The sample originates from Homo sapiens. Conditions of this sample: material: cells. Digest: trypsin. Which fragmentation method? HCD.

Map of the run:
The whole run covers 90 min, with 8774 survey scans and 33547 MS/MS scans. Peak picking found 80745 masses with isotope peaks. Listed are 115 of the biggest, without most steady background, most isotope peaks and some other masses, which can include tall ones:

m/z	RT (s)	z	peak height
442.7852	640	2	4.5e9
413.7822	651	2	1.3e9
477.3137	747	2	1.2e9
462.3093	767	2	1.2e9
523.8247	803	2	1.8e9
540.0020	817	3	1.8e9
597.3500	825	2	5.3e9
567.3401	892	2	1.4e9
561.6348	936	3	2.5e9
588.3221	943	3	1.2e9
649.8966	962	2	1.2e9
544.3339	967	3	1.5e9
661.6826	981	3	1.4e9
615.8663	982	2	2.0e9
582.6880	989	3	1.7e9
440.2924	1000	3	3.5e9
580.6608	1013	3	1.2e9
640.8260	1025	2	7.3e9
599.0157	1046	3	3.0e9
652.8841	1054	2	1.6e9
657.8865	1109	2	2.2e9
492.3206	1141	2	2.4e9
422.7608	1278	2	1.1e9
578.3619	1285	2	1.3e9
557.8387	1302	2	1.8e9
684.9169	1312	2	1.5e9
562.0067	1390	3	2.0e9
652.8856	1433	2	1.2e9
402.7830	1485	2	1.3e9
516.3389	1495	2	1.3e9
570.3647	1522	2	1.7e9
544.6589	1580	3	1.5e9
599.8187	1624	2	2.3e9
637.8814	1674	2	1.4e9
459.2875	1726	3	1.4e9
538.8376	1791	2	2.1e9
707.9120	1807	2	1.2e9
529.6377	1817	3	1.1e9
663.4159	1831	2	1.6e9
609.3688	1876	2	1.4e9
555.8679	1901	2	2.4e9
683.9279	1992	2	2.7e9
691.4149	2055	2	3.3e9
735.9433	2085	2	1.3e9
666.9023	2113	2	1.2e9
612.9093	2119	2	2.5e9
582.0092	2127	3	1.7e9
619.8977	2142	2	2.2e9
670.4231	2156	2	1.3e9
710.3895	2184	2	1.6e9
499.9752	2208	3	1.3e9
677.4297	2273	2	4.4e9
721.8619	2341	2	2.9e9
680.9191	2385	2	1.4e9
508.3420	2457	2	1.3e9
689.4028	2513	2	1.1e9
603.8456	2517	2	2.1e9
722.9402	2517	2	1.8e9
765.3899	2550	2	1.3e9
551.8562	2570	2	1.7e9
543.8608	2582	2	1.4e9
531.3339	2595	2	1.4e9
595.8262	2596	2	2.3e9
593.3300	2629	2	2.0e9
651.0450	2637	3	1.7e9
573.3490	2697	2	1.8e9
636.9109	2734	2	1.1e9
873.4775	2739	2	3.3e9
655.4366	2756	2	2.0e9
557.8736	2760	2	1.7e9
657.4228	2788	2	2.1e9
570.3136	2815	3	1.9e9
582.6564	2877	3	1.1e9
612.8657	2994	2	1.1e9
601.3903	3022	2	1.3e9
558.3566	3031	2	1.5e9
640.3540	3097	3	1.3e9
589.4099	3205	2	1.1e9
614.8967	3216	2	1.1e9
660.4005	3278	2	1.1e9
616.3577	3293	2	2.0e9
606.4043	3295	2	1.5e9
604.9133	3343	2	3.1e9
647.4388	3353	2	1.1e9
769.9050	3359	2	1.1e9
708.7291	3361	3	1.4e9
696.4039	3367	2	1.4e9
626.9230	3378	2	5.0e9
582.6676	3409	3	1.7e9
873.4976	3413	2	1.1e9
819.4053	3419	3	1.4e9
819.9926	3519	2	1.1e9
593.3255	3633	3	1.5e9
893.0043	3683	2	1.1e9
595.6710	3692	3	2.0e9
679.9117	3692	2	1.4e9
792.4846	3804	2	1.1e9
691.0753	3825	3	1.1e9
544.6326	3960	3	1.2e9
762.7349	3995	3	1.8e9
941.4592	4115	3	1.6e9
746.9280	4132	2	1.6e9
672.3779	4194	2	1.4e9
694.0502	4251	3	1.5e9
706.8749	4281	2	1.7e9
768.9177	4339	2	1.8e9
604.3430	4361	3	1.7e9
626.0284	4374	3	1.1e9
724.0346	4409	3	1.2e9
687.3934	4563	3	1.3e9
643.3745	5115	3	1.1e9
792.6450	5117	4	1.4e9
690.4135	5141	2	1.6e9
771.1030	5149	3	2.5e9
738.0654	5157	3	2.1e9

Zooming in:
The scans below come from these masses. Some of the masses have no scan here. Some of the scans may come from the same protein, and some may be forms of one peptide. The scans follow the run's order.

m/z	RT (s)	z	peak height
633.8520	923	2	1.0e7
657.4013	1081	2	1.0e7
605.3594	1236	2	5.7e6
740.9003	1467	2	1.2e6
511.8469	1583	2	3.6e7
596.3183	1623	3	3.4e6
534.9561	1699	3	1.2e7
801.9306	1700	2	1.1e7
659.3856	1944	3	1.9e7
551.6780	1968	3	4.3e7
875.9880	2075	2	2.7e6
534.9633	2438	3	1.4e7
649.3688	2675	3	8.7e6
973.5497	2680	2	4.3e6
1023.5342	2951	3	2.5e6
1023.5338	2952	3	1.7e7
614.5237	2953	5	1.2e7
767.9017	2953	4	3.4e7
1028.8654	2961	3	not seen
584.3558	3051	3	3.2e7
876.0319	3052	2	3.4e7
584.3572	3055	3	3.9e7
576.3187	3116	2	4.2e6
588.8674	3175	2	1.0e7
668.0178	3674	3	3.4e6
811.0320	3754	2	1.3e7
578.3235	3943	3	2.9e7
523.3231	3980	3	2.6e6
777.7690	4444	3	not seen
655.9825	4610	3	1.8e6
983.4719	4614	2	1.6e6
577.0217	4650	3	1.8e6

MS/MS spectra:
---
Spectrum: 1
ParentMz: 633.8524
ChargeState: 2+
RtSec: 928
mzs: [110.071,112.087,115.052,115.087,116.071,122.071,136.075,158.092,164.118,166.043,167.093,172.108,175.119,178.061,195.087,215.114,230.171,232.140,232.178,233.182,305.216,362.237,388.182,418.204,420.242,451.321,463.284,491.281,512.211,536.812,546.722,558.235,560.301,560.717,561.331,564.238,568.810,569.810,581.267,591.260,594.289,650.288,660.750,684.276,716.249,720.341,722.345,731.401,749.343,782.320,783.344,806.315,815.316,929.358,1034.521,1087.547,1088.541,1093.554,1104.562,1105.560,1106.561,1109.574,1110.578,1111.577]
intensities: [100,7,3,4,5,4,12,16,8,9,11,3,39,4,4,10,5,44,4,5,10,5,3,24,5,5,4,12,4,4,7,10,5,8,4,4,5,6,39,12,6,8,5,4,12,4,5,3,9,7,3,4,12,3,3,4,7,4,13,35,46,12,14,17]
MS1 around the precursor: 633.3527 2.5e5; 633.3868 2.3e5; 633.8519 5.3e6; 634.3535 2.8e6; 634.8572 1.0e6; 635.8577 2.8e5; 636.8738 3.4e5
Suggested sequence: [+304.2071]-NAASTLTER [25%]; else something unlisted [75%]
Fragment ions: y1 = 175.119 | y1-NH3 = 158.092 | cleaved tag = 305.216 | imm(R-NH3) = 112.087 | b3 = 561.331 | y3-NH3 = 388.182 | b5-H2O = 731.401

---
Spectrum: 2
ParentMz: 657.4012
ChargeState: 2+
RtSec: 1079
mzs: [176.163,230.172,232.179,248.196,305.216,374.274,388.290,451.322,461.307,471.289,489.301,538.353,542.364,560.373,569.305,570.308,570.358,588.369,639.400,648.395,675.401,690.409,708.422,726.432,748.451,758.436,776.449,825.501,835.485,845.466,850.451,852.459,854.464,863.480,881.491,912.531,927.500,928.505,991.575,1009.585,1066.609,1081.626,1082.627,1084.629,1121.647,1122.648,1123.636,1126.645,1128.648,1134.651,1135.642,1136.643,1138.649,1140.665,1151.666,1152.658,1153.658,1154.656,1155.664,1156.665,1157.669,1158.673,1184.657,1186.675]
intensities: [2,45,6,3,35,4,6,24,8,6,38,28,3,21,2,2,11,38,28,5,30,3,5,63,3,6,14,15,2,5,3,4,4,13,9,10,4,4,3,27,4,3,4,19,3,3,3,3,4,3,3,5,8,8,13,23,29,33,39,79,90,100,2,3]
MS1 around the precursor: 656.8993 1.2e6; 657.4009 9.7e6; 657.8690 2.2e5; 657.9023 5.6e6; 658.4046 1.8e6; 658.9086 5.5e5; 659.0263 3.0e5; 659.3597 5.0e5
Suggested sequence: [+304.2071]-PSVSTSK[+304.2071] [99%]
Fragment ions: y4 = 726.432 | b2 = 489.301 | b3 = 588.369 | cleaved tag = 305.216 | b4 = 675.401 | y3 = 639.400 | y2 = 538.353 | y1 = 451.322 | a3 = 560.373 | y5 = 825.501 | b5 = 776.449 | b6 = 863.480 | b3-H2O = 570.358 | y6 = 912.531 | a2 = 461.307 | b5-H2O = 758.436 | b2-H2O = 471.289 | b6-H2O = 845.466 | precursor-H2O^2 = 648.395 | y4-H2O = 708.422 | a1 = 374.274 | a5 = 748.451 | a6 = 835.485

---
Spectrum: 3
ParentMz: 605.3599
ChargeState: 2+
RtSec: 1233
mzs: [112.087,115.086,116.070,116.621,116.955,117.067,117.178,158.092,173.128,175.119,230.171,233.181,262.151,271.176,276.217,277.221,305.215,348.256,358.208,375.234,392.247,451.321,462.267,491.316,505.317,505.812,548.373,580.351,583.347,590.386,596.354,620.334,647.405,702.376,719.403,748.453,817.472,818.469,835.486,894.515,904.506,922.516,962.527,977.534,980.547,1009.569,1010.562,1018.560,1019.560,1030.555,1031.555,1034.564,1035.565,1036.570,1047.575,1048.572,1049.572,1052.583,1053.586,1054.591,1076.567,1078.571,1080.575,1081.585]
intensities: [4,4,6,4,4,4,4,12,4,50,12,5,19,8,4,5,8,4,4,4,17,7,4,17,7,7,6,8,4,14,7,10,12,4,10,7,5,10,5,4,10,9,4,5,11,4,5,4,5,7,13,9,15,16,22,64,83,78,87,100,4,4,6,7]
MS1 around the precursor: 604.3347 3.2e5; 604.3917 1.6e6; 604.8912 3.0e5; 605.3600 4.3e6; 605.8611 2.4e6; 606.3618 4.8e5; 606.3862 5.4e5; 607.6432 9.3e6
Suggested sequence: [+304.2071]-SVVGTSSLR [99%]
Fragment ions: y1 = 175.119 | b2 = 491.316 | b1 = 392.247 | b3 = 590.386 | b4 = 647.405 | y1-NH3 = 158.092 | y8 = 818.469 | y7 = 719.403 | y6 = 620.334 | b7-H2O = 904.506 | b7 = 922.516 | cleaved tag = 305.215 | y2-NH3 = 271.176 | precursor-H2O^2 = 596.354 | b5 = 748.453 | b6 = 835.486 | b6-H2O = 817.472 | y3-NH3 = 358.208 | y3 = 375.234 | y4 = 462.267 | imm(R-NH3) = 112.087 | y7-NH3 = 702.376 | a7 = 894.515

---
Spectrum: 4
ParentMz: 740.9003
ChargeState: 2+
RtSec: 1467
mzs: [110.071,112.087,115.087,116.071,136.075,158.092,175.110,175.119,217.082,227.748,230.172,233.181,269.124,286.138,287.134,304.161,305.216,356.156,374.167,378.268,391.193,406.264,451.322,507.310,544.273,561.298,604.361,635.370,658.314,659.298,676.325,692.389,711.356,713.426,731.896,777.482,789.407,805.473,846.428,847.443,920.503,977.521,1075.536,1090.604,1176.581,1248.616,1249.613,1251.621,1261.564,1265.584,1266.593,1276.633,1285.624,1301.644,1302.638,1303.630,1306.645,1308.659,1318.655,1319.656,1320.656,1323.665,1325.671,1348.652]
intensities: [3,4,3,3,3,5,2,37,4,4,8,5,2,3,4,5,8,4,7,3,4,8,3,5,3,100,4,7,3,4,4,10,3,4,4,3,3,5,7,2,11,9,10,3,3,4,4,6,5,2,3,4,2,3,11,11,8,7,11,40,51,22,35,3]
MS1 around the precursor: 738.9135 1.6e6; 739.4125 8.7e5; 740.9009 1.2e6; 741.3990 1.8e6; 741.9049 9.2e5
Suggested sequence: [+304.2071]-TTQGLDGLSER [99%]
Fragment ions: y5 = 561.298 | y1 = 175.119 | b6 = 920.503 | y10 = 1075.536 | b4 = 692.389 | b7 = 977.521 | cleaved tag = 305.216 | b1 = 406.264 | y8 = 846.428 | b3 = 635.370 | y3-NH3 = 374.167 | b2 = 507.310 | b5 = 805.473 | y1-NH3 = 158.092 | y2 = 304.161 | y6-NH3 = 659.298 | imm(R-NH3) = 112.087 | y6 = 676.325 | internal SE = 217.082 | precursor-H2O^2 = 731.896 | y3 = 391.193 | y2-NH3 = 287.134 | y7 = 789.407 | y5-NH3 = 544.273 | a1 = 378.268 | y6-H2O = 658.314 | internal GLD = 286.138 | a5 = 777.482 | b8 = 1090.604

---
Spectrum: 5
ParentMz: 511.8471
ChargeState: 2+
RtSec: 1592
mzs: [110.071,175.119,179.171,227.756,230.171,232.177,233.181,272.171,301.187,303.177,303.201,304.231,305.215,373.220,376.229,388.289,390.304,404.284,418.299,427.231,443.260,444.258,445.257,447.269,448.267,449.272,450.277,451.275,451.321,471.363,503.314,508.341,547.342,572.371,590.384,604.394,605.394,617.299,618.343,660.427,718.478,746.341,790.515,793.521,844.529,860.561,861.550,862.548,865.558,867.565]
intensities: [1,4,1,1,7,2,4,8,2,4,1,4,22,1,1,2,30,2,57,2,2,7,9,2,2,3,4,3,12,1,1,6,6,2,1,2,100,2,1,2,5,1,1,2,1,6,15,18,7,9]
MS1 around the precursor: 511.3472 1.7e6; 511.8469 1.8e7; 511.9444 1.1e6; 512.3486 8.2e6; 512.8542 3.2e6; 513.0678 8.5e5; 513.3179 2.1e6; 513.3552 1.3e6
Suggested sequence: unknown

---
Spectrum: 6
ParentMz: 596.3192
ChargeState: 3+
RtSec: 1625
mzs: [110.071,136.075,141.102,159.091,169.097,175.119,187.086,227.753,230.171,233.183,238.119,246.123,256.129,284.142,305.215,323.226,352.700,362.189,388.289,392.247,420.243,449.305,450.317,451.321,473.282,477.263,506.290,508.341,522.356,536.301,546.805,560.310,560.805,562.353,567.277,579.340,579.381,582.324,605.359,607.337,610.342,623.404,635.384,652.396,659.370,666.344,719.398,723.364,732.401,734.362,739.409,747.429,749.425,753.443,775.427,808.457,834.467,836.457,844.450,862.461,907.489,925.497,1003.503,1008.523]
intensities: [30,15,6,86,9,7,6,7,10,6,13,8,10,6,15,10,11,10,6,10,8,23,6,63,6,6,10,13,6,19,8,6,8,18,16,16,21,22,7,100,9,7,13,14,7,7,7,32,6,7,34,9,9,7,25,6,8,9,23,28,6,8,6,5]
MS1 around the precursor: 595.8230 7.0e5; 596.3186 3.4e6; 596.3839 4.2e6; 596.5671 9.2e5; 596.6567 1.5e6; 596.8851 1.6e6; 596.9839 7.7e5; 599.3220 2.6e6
Suggested sequence: [+304.2071]-SSGAPASWC[+57.0215]QK[+304.2071] [99%]
Fragment ions: b4 = 607.337 | imm(W) = 159.091 | y1 = 451.321 | y3 = 739.409 | b7 = 862.461 | b6 = 775.427 | b7-H2O = 844.450 | y2 = 579.381 | b3 = 536.301 | y2-NH3 = 562.353 | a4 = 579.340 | cleaved tag = 305.215 | internal PAS-H2O = 238.119 | internal PAS = 256.129 | b1 = 392.247 | a6 = 747.429 | internal AP = 169.097 | y4 = 925.497 | a7 = 834.467 | internal AP-CO = 141.102

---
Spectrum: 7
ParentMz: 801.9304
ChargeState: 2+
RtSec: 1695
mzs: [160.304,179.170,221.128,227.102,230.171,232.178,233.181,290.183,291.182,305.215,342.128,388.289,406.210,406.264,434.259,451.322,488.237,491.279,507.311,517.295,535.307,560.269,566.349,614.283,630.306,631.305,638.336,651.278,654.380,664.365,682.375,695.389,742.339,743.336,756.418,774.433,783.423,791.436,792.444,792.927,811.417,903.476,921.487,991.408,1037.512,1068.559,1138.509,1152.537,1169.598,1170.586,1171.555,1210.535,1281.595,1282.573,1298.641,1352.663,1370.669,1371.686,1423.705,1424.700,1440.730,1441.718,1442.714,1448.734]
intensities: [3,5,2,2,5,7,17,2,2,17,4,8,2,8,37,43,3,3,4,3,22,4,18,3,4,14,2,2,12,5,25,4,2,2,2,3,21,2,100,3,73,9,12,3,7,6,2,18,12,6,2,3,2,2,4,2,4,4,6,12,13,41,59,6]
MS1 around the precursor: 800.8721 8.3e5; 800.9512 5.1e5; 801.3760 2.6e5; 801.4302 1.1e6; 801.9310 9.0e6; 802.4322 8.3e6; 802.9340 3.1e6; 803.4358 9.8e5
Suggested sequence: [+304.2071]-ETFEPEDK[+304.2071] [99%]
Fragment ions: y4 = 792.444 | b4 = 811.417 | y1 = 451.322 | b1 = 434.259 | b3 = 682.375 | b2 = 535.307 | a4 = 783.423 | b7 = 1152.537 | y2 = 566.349 | cleaved tag = 305.215 | a3 = 654.380 | y5 = 921.487 | y7 = 1169.598 | y5-H2O = 903.476 | a1 = 406.264 | b6 = 1037.512 | y6 = 1068.559 | b3-H2O = 664.365 | y3 = 695.389 | a2 = 507.311 | internal PED = 342.128 | y4-H2O = 774.433 | precursor-H2O^2 = 792.927 | b2-H2O = 517.295 | internal EP = 227.102

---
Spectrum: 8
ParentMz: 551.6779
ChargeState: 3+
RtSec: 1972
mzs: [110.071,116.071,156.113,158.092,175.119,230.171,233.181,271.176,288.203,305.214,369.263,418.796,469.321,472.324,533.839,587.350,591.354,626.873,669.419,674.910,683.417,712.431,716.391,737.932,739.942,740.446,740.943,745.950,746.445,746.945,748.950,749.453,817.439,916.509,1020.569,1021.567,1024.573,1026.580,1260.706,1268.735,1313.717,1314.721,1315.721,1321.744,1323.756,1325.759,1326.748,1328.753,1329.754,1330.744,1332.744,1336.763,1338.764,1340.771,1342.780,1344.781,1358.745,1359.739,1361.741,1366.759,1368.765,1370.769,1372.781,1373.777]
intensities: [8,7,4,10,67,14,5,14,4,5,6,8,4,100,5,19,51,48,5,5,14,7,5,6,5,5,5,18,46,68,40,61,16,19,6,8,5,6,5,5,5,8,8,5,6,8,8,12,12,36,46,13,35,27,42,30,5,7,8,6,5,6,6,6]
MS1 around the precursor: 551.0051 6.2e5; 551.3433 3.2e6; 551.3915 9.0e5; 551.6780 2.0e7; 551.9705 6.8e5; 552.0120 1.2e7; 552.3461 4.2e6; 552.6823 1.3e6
Suggested sequence: [+304.2071]-K[+304.2071]VTEDALIR [99%]
Fragment ions: y4 = 472.324 | y1 = 175.119 | b5^2 = 591.354 | b6^2 = 626.873 | y5 = 587.350 | y8 = 916.509 | y7 = 817.439 | y2-NH3 = 271.176 | b7^2 = 683.417 | y1-NH3 = 158.092 | b2^2 = 418.796 | b1^2 = 369.263 | b4^2 = 533.839 | y6 = 716.391 | cleaved tag = 305.214 | y2 = 288.203 | b3^2 = 469.321

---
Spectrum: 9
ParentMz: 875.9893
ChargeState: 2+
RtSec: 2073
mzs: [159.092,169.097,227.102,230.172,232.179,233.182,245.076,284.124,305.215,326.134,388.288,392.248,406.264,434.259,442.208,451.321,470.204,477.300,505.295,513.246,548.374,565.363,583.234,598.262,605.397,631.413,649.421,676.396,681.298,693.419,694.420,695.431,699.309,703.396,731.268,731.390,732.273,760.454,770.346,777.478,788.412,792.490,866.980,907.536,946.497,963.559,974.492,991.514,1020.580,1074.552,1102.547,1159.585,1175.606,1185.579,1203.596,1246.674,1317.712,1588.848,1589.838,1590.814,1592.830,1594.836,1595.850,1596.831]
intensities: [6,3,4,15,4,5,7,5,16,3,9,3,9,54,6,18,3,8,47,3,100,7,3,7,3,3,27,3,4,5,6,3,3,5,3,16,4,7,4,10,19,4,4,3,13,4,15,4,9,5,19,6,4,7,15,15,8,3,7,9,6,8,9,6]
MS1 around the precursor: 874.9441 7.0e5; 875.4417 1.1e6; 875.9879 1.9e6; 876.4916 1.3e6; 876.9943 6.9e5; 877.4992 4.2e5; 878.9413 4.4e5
Suggested sequence: [+304.2071]-EAPEGWQTPK[+304.2071] [99%]
Fragment ions: y2 = 548.374 | b1 = 434.259 | b2 = 505.295 | y3 = 649.421 | b5 = 788.412 | b7 = 1102.547 | y1 = 451.321 | b4 = 731.390 | cleaved tag = 305.215 | b6 = 974.492 | b8 = 1203.596 | y8 = 1246.674 | a6 = 946.497 | y4 = 777.478 | y6 = 1020.580 | a1 = 406.264 | a2 = 477.300 | y9 = 1317.712 | b8-H2O = 1185.579 | y4-NH3 = 760.454 | internal PEGWQ = 598.262 | imm(W) = 159.092 | a7 = 1074.552 | a4 = 703.396 | internal PEG = 284.124 | y5 = 963.559 | precursor-H2O^2 = 866.980 | a8 = 1175.606 | internal PE = 227.102 | internal WQTP = 513.246 | y3-H2O = 631.413 | internal PEGWQT = 699.309 | internal PEGW = 470.204 | internal AP = 169.097

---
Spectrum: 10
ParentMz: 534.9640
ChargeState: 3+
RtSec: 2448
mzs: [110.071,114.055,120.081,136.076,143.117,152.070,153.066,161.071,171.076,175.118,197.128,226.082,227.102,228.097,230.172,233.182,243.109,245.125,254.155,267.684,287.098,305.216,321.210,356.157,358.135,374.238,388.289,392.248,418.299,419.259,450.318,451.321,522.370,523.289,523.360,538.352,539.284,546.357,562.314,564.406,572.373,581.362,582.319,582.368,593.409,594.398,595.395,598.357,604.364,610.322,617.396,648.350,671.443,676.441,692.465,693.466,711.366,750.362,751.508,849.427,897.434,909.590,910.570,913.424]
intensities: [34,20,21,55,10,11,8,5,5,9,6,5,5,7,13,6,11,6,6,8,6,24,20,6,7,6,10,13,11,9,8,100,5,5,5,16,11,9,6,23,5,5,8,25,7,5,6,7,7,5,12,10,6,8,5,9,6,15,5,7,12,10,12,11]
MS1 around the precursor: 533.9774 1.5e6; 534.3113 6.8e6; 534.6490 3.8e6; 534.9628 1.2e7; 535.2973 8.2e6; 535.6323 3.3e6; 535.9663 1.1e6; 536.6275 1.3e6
Suggested sequence: not identified

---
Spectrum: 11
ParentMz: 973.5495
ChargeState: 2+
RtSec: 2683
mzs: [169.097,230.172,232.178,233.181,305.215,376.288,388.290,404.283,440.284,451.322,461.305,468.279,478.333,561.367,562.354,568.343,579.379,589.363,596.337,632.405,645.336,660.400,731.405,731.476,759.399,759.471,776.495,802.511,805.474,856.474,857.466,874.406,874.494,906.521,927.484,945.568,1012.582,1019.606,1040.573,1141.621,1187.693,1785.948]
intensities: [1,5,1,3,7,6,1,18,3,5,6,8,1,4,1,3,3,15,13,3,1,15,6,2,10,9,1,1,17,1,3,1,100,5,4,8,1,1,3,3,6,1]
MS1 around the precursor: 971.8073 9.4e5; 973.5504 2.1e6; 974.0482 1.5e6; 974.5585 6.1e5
Suggested sequence: [+304.2071]-YQYPALTPEQK[+304.2071] [99%]
Fragment ions: y4 = 805.474 | b2 = 596.337 | b3 = 759.399 | b1 = 468.279 | cleaved tag = 305.215 | a3 = 731.405 | y8 = 1187.693 | y5 = 906.521 | y1 = 451.322 | b5 = 927.484 | y2-H2O = 561.367 | b7 = 1141.621 | y2 = 579.379 | a1 = 440.284 | b6 = 1040.573 | a2 = 568.343 | y6 = 1019.606 | a6 = 1012.582 | y2-NH3 = 562.354

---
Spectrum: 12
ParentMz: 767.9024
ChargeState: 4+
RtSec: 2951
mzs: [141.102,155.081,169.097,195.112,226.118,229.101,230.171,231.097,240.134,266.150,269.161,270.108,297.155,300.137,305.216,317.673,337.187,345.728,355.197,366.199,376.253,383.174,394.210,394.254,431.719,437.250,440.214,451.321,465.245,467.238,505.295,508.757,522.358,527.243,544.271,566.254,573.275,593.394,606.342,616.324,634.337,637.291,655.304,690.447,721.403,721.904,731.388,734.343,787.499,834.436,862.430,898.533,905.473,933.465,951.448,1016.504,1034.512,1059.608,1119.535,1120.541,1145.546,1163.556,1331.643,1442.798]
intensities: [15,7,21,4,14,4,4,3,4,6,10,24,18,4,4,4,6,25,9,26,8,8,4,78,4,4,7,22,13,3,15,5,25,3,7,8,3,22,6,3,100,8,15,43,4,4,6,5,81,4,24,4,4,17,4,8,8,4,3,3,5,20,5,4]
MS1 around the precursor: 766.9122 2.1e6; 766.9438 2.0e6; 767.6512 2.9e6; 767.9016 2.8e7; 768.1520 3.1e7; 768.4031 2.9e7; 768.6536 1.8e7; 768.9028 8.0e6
Suggested sequence: [+304.2071]-AEEPMATEPAPAGAPGDLGSQPPAAK[+304.2071] [99%]
Fragment ions: b3 = 634.337 | y5 = 787.499 | y5^2 = 394.254 | y4 = 690.447 | y4^2 = 345.728 | y2 = 522.358 | internal PGD = 270.108 | b5 = 862.430 | y1 = 451.321 | y3 = 593.394 | internal PA = 169.097 | b8 = 1163.556 | internal APAG = 297.155 | b6 = 933.465 | internal PA-CO = 141.102 | b2 = 505.295 | internal QP = 226.118 | internal PAPAGA = 465.245 | b1 = 376.253 | b7 = 1034.512 | b7-H2O = 1016.504 | internal PG = 155.081 | internal PGDLG = 440.214 | internal PAP = 266.150 | a3 = 606.342 | b4 = 731.388 | internal PAPA = 337.187 | b10 = 1331.643 | b8-H2O = 1145.546 | a5 = 834.436 | y12^2 iso1 = 721.904 | cleaved tag = 305.216 | internal APA = 240.134 | y6-NH3 = 898.533 | internal PMA = 300.137 | internal PM = 229.101 | a6 = 905.473 | internal PP = 195.112 | internal QPPA = 394.210 | y8 = 1059.608 | y12^2 = 721.403 | b3-H2O = 616.324 | internal PGDLGS = 527.243 | internal TE = 231.097

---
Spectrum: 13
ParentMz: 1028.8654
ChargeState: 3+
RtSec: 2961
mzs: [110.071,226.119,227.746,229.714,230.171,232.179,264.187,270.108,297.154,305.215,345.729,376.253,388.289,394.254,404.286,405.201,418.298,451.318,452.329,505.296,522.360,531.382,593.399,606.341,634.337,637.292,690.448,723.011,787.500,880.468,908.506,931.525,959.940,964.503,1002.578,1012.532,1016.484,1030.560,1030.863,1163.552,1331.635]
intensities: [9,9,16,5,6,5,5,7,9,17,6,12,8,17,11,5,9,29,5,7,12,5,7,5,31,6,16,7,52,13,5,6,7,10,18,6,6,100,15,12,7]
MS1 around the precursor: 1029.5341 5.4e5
Against scan 12, this peptide measures about 15.99 Da heavier. Shared peaks include that scan's b3, y1, y2, y3, y4, y4^2, y5 and y5^2.
Suggested sequence: [+304.2071]-AEEPM[+15.9949]ATEPAPAGAPGDLGSQPPAAK[+304.2071] [70%]; else [+304.2071]-AEEPMATEPAPAGAP[+15.9949]GDLGSQPPAAK[+304.2071] [20%]
Positional isomers that this scan does not fully resolve.
Fragment ions (top candidate): y5 = 787.500 | b3 = 634.337 | y1 = 451.318 | y7 = 1002.578 | cleaved tag = 305.215 | y5^2 = 394.254 | y4 = 690.448 | b1 = 376.253 | y2 = 522.360 | internal APAG = 297.154 | internal PAG = 226.119 | b2 = 505.296 | internal PGD = 270.108 | y3 = 593.399 | y4^2 = 345.729 | a3 = 606.341

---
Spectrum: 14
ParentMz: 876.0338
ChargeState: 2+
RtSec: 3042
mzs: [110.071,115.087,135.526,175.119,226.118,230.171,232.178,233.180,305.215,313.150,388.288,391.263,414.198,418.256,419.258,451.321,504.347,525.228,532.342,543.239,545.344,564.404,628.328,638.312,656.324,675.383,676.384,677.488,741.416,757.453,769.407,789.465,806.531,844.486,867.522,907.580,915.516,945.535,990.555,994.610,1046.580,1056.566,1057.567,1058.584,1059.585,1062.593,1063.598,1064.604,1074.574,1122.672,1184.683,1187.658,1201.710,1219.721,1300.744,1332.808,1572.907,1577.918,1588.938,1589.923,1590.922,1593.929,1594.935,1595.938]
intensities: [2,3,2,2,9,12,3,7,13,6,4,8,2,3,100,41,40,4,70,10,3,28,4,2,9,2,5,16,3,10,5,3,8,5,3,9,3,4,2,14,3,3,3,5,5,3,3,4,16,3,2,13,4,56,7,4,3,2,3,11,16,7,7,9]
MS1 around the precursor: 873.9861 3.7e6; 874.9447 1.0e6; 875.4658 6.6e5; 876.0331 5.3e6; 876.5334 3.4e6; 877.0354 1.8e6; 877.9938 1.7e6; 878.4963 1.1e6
Suggested sequence: [+304.2071]-NIPQSTEILK[+304.2071] [99%]
Fragment ions: b1 = 419.258 | b2 = 532.342 | y8 = 1219.721 | y1 = 451.321 | a2 = 504.347 | y2 = 564.404 | b7 = 1074.574 | y3 = 677.488 | y6 = 994.610 | cleaved tag = 305.215 | b8 = 1187.658 | internal PQSTE = 543.239 | b4 = 757.453 | internal PQSTEI = 656.324 | internal PQ = 226.118 | y5 = 907.580 | y4 = 806.531 | a1 = 391.263 | b9 = 1300.744 | internal PQS = 313.150 | b5 = 844.486 | y9 = 1332.808 | y8-H2O = 1201.710 | b6 = 945.535 | y7 = 1122.672 | a7 = 1046.580 | b7-H2O iso1 = 1057.567 | b7-H2O = 1056.566 | precursor-NH3^2 = 867.522 | internal PQST = 414.198

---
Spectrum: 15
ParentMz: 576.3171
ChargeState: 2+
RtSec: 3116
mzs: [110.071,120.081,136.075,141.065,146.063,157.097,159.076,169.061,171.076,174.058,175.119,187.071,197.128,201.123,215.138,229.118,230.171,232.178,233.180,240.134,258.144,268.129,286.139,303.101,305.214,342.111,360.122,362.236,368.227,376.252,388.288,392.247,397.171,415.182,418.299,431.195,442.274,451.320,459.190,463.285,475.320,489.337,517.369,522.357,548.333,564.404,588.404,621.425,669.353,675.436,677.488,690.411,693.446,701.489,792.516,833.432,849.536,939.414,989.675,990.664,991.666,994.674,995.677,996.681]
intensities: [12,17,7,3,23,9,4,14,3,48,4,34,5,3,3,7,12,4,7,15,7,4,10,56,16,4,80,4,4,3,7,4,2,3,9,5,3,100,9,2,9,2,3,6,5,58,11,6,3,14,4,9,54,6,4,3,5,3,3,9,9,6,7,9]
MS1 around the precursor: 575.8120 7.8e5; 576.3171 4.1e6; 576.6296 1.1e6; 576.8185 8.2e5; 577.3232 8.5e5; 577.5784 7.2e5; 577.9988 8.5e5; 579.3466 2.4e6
Suggested sequence: [+42.0106]-MEGVELK[+304.2071] [99%]
Fragment ions: y1 = 451.320 | b3 = 360.122 | y2 = 564.404 | b2 = 303.101 | y3 = 693.446 | b1 = 174.058 | internal EG = 187.071 | a1 = 146.063 | cleaved tag = 305.214 | y3-H2O = 675.436 | internal EG-H2O = 169.061 | internal EGV = 286.139 | b4 = 459.190 | internal GV = 157.097 | internal VE = 229.118 | y5 = 849.536 | a4 = 431.195 | internal EGV-H2O = 268.129 | internal EG-CO = 159.076 | y4 = 792.516 | b3-H2O = 342.111 | internal VE-CO = 201.123 | internal EGVE = 415.182

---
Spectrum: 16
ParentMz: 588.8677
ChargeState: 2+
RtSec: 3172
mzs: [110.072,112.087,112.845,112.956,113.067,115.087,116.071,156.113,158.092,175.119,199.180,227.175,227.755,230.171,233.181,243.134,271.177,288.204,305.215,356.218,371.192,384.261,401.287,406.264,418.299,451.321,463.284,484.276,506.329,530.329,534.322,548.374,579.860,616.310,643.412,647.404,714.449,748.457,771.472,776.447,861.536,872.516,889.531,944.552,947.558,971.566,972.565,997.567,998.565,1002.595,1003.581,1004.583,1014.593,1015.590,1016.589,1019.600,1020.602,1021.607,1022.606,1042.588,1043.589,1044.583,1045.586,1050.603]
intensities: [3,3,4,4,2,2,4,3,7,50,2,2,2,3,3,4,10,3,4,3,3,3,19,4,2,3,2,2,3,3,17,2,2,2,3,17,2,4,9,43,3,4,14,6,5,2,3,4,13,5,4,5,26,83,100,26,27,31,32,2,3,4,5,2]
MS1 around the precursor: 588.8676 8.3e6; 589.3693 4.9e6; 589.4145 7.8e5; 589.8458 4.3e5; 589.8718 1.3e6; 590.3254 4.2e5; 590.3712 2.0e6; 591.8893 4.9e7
Suggested sequence: [+304.2071]-TGALELLR [99%]
Fragment ions: y1 = 175.119 | b5 = 776.447 | y3 = 401.287 | b3 = 534.322 | b4 = 647.404 | b6 = 889.531 | y2-NH3 = 271.177 | y7 = 771.472 | y1-NH3 = 158.092 | b1 = 406.264 | a5 = 748.457 | cleaved tag = 305.215 | y3-NH3 = 384.261 | imm(R-NH3) = 112.087 | y2 = 288.204 | a3 = 506.329 | y5 = 643.412 | y4 = 530.329 | internal LEL = 356.218 | a6 = 861.536 | internal GALE = 371.192 | precursor-H2O^2 = 579.860 | b2 = 463.284 | y6 = 714.449

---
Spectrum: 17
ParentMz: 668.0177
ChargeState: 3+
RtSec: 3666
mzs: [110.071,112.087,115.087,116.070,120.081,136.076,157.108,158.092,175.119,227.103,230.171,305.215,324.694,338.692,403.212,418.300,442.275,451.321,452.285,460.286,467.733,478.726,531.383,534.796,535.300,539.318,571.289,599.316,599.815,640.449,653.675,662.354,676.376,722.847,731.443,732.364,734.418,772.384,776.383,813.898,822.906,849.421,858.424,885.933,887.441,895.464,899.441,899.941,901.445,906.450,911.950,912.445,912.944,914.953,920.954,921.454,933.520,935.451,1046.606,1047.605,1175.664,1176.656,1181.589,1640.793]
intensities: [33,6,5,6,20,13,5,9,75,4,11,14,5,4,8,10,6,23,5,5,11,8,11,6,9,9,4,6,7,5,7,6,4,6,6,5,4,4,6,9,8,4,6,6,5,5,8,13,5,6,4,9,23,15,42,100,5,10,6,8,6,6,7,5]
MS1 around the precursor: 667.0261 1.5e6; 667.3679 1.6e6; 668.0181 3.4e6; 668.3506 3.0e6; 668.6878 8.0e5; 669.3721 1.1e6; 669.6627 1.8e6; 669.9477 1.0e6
Suggested sequence: [+304.2071]-FSHEEIAMATVTALR and a sodium ion in place of a proton (+21.982 Da), position not fixed by the fragments [90%]
Fragment ions: y1 = 175.119 | imm(H) = 110.071 | imm(F) = 120.081 | cleaved tag = 305.215 | b2 = 539.318 | y1-NH3 = 158.092 | b4^2 = 403.212 | b5^2 = 478.726 | y11^2 iso1 = 599.815 | y4-H2O = 442.275 | imm(R-NH3) = 112.087 | y10 = 1046.606 | y7 = 731.443 | precursor-NH3^3 = 662.354 | y11^2 = 599.316 | b1 = 452.285 | y4 = 460.286 | y1-H2O = 157.108 | y13^2 = 732.364 | y9 = 933.520 | b3^2 = 338.692 | b3 = 676.376

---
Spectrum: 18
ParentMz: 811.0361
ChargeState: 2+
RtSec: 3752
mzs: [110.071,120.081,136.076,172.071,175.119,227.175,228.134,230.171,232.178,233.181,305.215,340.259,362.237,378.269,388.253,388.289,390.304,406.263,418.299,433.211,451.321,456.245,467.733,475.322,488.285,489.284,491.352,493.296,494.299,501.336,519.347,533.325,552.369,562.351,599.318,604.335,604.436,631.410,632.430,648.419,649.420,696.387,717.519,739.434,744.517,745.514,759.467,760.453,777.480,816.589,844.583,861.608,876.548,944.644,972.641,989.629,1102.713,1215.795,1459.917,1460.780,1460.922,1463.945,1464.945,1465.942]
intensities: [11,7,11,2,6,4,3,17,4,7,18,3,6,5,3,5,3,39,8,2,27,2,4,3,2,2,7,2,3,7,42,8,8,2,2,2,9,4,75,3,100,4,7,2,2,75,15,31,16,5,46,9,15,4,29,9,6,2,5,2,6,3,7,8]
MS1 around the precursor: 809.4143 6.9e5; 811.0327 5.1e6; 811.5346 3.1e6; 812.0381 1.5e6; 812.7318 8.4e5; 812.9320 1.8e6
Suggested sequence: [+304.2071]-TILLVQPTK[+304.2071] [90%]
Fragment ions: y3 = 649.420 | b3 = 632.430 | b4 = 745.514 | b5 = 844.583 | b2 = 519.347 | b1 = 406.263 | y4-NH3 = 760.453 | b6 = 972.641 | y1 = 451.321 | cleaved tag = 305.215 | y4 = 777.480 | y4-H2O = 759.467 | y5 = 876.548 | y6 = 989.629 | a3 = 604.436 | y2 = 552.369 | a4 = 717.519 | a2 = 491.352 | b2-H2O = 501.336 | y7 = 1102.713 | a1 = 378.269 | a5 = 816.589 | y3-H2O = 631.410 | a6 = 944.644 | internal IL = 227.175 | internal ILL = 340.259 | internal VQ = 228.134 | y8 = 1215.795

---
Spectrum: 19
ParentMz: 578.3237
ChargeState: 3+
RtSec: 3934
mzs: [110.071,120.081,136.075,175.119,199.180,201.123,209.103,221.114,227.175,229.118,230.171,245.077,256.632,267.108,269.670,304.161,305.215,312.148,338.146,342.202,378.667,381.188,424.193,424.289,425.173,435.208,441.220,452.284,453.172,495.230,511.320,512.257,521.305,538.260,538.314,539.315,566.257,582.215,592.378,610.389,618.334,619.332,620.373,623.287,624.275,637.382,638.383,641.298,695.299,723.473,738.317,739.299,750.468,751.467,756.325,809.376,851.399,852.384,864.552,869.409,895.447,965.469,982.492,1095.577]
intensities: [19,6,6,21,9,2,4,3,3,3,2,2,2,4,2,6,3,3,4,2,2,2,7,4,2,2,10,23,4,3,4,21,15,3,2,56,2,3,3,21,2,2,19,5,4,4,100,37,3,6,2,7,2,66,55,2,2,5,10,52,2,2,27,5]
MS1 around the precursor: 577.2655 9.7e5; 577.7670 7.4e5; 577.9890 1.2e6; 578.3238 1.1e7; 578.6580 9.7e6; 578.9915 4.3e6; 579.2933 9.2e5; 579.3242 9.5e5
Suggested sequence: [+304.2071]-FSVIILDEAHER [99%]
Fragment ions: b3 = 638.383 | b4 = 751.467 | b2 = 539.315 | y6 = 756.325 | y7 = 869.409 | y5 = 641.298 | y8 = 982.492 | b1 = 452.284 | y4 = 512.257 | y1 = 175.119 | a3 = 610.389 | imm(H) = 110.071 | b3-H2O = 620.373 | b2-H2O = 521.305 | b5 = 864.552 | y3 = 441.220 | internal II-CO = 199.180 | y6-NH3 = 739.299 | y3-NH3 = 424.193 | y2 = 304.161 | imm(F) = 120.081 | a4 = 723.473 | y5-H2O = 623.287 | y9 = 1095.577 | y7-NH3 = 852.384 | a1 = 424.289 | a2 = 511.320 | internal EAH = 338.146 | internal HE = 267.108 | internal AH = 209.103 | internal DEAH = 453.172 | y5-NH3 = 624.275 | cleaved tag = 305.215 | y4-NH3 = 495.230 | y3^2 = 221.114 | y5-H2O^2 = 312.148 | internal II = 227.175 | internal LD = 229.118 | y8-NH3 = 965.469 | y7^2 = 435.208 | y6^2 = 378.667 | internal DE = 245.077 | internal LD-CO = 201.123 | internal ILD = 342.202 | y7-H2O = 851.399 | y6-H2O = 738.317 | y4^2 = 256.632

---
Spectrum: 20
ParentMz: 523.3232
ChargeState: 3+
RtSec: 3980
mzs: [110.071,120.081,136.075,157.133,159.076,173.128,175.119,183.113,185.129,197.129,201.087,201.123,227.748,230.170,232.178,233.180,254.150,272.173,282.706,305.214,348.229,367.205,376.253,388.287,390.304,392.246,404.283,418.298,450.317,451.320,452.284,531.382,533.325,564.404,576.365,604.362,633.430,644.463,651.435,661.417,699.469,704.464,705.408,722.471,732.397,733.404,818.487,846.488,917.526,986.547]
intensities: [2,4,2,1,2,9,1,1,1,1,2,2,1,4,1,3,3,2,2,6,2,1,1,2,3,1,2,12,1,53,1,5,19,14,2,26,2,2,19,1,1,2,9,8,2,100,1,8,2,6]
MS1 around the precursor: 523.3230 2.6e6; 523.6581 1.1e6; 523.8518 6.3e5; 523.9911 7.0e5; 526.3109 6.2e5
Suggested sequence: [+304.2071]-IDAEIASLK[+304.2071] [99%]
Fragment ions: b4 = 733.404 | y1 = 451.320 | b3 = 604.362 | b2 = 533.325 | y3 = 651.435 | y2 = 564.404 | b1 = 418.298 | a4 = 705.408 | internal SL-CO = 173.128 | y4 = 722.471 | b5 = 846.488 | cleaved tag = 305.214 | b7-H2O = 986.547 | a1 = 390.304 | internal AS = 159.076 | y4-H2O = 704.464 | b6 = 917.526 | internal SL = 201.123 | internal AE = 201.087 | y3-H2O = 633.430 | a3 = 576.365 | y2^2 = 282.706 | internal IA = 185.129 | internal SL-H2O = 183.113 | internal IA-CO = 157.133

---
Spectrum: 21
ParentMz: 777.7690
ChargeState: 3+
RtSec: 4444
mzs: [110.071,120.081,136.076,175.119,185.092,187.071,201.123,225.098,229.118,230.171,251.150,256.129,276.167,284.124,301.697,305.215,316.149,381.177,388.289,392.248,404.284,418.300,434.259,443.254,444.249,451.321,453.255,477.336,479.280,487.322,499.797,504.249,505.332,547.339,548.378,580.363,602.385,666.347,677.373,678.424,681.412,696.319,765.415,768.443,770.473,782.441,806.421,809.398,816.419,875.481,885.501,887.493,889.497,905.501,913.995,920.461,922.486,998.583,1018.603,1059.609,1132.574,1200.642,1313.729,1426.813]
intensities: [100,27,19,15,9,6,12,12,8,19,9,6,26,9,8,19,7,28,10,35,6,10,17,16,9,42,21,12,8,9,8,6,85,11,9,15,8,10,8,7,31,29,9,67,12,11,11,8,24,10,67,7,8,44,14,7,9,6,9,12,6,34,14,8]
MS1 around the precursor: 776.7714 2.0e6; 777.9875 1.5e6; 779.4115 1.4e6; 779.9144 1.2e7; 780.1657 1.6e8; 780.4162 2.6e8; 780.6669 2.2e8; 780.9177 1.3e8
Suggested sequence: [+304.2071]-SLPPADISDIIHSTEK[+304.2071] [90%]
Fragment ions: imm(H) = 110.071 | b2 = 505.332 | y4 = 768.443 | b6 = 885.501 | y5 = 905.501 | y1 = 451.321 | b1 = 392.248 | b9 = 1200.642 | y3 = 681.412 | internal PPAD = 381.177 | y5^2 = 453.255 | cleaved tag = 305.215 | y2 = 580.363 | y14^2 = 913.995 | b10 = 1313.729 | a2 = 477.336 | b5 = 770.473 | internal HS = 225.098 | internal IS = 201.123 | b12^2 = 782.441 | y5-H2O^2 = 444.249 | internal PAD = 284.124 | b2-H2O = 487.322 | internal IH = 251.150 | b11 = 1426.813 | b3 = 602.385 | internal DI = 229.118 | y5-H2O = 887.493 | internal DIS = 316.149 | internal AD = 187.071 | b7 = 998.583

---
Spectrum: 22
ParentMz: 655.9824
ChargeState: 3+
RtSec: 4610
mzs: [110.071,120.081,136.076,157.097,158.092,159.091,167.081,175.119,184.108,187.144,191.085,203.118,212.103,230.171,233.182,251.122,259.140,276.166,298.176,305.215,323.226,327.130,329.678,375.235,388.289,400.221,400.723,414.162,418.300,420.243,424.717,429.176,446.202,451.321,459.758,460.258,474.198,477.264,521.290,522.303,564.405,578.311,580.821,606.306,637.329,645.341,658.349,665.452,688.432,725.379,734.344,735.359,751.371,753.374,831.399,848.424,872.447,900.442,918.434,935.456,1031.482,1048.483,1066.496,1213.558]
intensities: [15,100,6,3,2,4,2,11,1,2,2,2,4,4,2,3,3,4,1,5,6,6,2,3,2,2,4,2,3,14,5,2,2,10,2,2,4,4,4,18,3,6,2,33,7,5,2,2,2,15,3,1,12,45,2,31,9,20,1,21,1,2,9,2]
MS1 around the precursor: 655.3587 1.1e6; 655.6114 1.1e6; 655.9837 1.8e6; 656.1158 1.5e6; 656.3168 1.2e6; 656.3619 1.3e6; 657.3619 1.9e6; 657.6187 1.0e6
Suggested sequence: [+304.2071]-N[+0.9840]GEFFMSPNDFVTR [99%]
Fragment ions: imm(F) = 120.081 | b4 = 753.374 | b3 = 606.306 | y7 = 848.424 | y8 = 935.456 | b5 = 900.442 | y4 = 522.303 | a4 = 725.379 | b1 = 420.243 | y6 = 751.371 | y1 = 175.119 | y9 = 1066.496 | a5 = 872.447 | y5 = 637.329 | internal PND = 327.130 | a3 = 578.311 | y7^2 = 424.717 | cleaved tag = 305.215 | b2 = 477.264 | y2 = 276.166 | internal PNDF = 474.198 | internal PN = 212.103 | y6-NH3 = 734.344 | y3 = 375.235 | y2-NH3 = 259.140 | y9-H2O = 1048.483 | internal SPND = 414.162 | y7-NH3 = 831.399 | y1-NH3 = 158.092 | y10 = 1213.558 | internal PN-CO = 184.108 | b6 = 1031.482 | b4-H2O = 735.359 | y8-NH3 = 918.434

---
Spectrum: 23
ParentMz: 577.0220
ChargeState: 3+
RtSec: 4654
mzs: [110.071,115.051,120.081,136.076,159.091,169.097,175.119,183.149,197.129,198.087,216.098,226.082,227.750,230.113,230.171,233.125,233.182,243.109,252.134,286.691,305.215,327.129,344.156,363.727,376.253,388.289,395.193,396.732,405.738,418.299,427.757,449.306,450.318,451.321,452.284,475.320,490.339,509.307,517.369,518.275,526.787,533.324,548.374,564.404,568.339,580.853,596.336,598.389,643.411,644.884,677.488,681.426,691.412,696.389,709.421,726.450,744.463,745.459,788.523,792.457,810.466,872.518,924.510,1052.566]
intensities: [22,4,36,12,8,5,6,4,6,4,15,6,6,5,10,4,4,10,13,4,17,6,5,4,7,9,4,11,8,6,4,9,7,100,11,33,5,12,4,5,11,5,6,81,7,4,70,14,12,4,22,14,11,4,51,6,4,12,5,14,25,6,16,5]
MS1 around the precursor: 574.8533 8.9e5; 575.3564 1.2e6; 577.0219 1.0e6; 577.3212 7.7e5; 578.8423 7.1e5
Suggested sequence: [+304.2071]-FGSITNQLLK[+304.2071] [99%]
Fragment ions: y1 = 451.321 | y2 = 564.404 | b3 = 596.336 | b4 = 709.421 | imm(F) = 120.081 | b5 = 810.466 | y3 = 677.488 | cleaved tag = 305.215 | b6 = 924.510 | internal TN = 216.098 | a4 = 681.426 | b5-H2O = 792.457 | b2 = 509.307 | b4-H2O = 691.412 | b1 = 452.284 | internal NQ = 243.109 | a3 = 568.339 | y4-NH3 = 788.523 | internal TNQ = 344.156 | b7 = 1052.566 | internal TN-H2O = 198.087

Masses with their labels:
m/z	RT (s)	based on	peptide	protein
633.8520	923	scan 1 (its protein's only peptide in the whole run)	[+304.2071]-NAASTLTER (only a guess)	ANKRD40, if the peptide is right (rests on one peptide)
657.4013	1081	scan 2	[+304.2071]-PSVSTSK[+304.2071]	SLC25A13
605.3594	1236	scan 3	[+304.2071]-SVVGTSSLR	HMBS
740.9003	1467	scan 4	[+304.2071]-TTQGLDGLSER	ALDOA (or a close relative)
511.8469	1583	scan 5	unlabelled	-
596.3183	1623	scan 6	[+304.2071]-SSGAPASWC[+57.0215]QK[+304.2071]	DHX40
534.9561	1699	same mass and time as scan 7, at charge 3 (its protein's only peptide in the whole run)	[+304.2071]-ETFEPEDK[+304.2071]	POLR1G (rests on one peptide)
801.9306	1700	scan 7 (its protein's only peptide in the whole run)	[+304.2071]-ETFEPEDK[+304.2071]	POLR1G (rests on one peptide)
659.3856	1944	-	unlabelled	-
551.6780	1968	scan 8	[+304.2071]-K[+304.2071]VTEDALIR	PDE12
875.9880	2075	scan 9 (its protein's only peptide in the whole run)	[+304.2071]-EAPEGWQTPK[+304.2071]	AURKAIP1 (rests on one peptide)
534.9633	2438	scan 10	unlabelled	-
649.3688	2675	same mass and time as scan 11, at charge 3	[+304.2071]-YQYPALTPEQK[+304.2071]	ALDOA
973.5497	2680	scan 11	[+304.2071]-YQYPALTPEQK[+304.2071]	ALDOA
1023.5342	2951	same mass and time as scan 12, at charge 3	[+304.2071]-AEEPMATEPAPAGAPGDLGSQPPAAK[+304.2071]	CLUH
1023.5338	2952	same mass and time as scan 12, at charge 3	[+304.2071]-AEEPMATEPAPAGAPGDLGSQPPAAK[+304.2071]	CLUH
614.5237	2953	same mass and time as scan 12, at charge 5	[+304.2071]-AEEPMATEPAPAGAPGDLGSQPPAAK[+304.2071]	CLUH
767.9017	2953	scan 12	[+304.2071]-AEEPMATEPAPAGAPGDLGSQPPAAK[+304.2071]	CLUH
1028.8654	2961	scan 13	[+304.2071]-AEEPM[+15.9949]ATEPAPAGAPGDLGSQPPAAK[+304.2071] (site uncertain)	CLUH
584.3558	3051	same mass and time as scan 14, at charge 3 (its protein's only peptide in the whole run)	[+304.2071]-NIPQSTEILK[+304.2071]	PSMG1 (rests on one peptide)
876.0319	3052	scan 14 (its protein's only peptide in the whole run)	[+304.2071]-NIPQSTEILK[+304.2071]	PSMG1 (rests on one peptide)
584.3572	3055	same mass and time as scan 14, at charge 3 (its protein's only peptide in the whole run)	[+304.2071]-NIPQSTEILK[+304.2071]	PSMG1 (rests on one peptide)
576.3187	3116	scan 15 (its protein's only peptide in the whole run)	[+42.0106]-MEGVELK[+304.2071]	BNIP2 (rests on one peptide)
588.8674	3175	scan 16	[+304.2071]-TGALELLR	GSN of Bos taurus, a contaminant
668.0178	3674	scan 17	[+304.2071]-FSHEEIAMATVTALR, carrying a sodium ion in place of a proton (+21.982 Da) at an undetermined site	ALDOA
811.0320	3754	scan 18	[+304.2071]-TILLVQPTK[+304.2071]	ERH
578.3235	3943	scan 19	[+304.2071]-FSVIILDEAHER	DHX40
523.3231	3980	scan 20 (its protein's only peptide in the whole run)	[+304.2071]-IDAEIASLK[+304.2071]	CCDC90B (rests on one peptide)
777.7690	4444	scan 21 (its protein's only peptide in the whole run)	[+304.2071]-SLPPADISDIIHSTEK[+304.2071]	MYCBP2 (rests on one peptide)
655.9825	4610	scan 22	[+304.2071]-N[+0.9840]GEFFMSPNDFVTR	SLC25A13
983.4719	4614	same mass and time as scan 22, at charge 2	[+304.2071]-N[+0.9840]GEFFMSPNDFVTR	SLC25A13
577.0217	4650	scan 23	[+304.2071]-FGSITNQLLK[+304.2071]	SYNE1

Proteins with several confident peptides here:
- Scans 2 and 22: 2 peptides of Electrogenic aspartate/glutamate antiporter SLC25A13, mitochondrial (SLC25A13, Q9UJS0). These scans cover residues 30-43 and 663-669 of its 675 residues.
- Scans 4, 11 and 17: 3 peptides of Fructose-bisphosphate aldolase A (ALDOA, P04075). These scans cover residues 3-13, 124-134 and 244-258 of its 364 residues. 1 of the peptides could also come from a close relative.
- Scans 6 and 19: 2 peptides of Probable ATP-dependent RNA helicase DHX40 (DHX40, Q8IX18). These scans cover residues 167-178 and 565-575 of its 779 residues.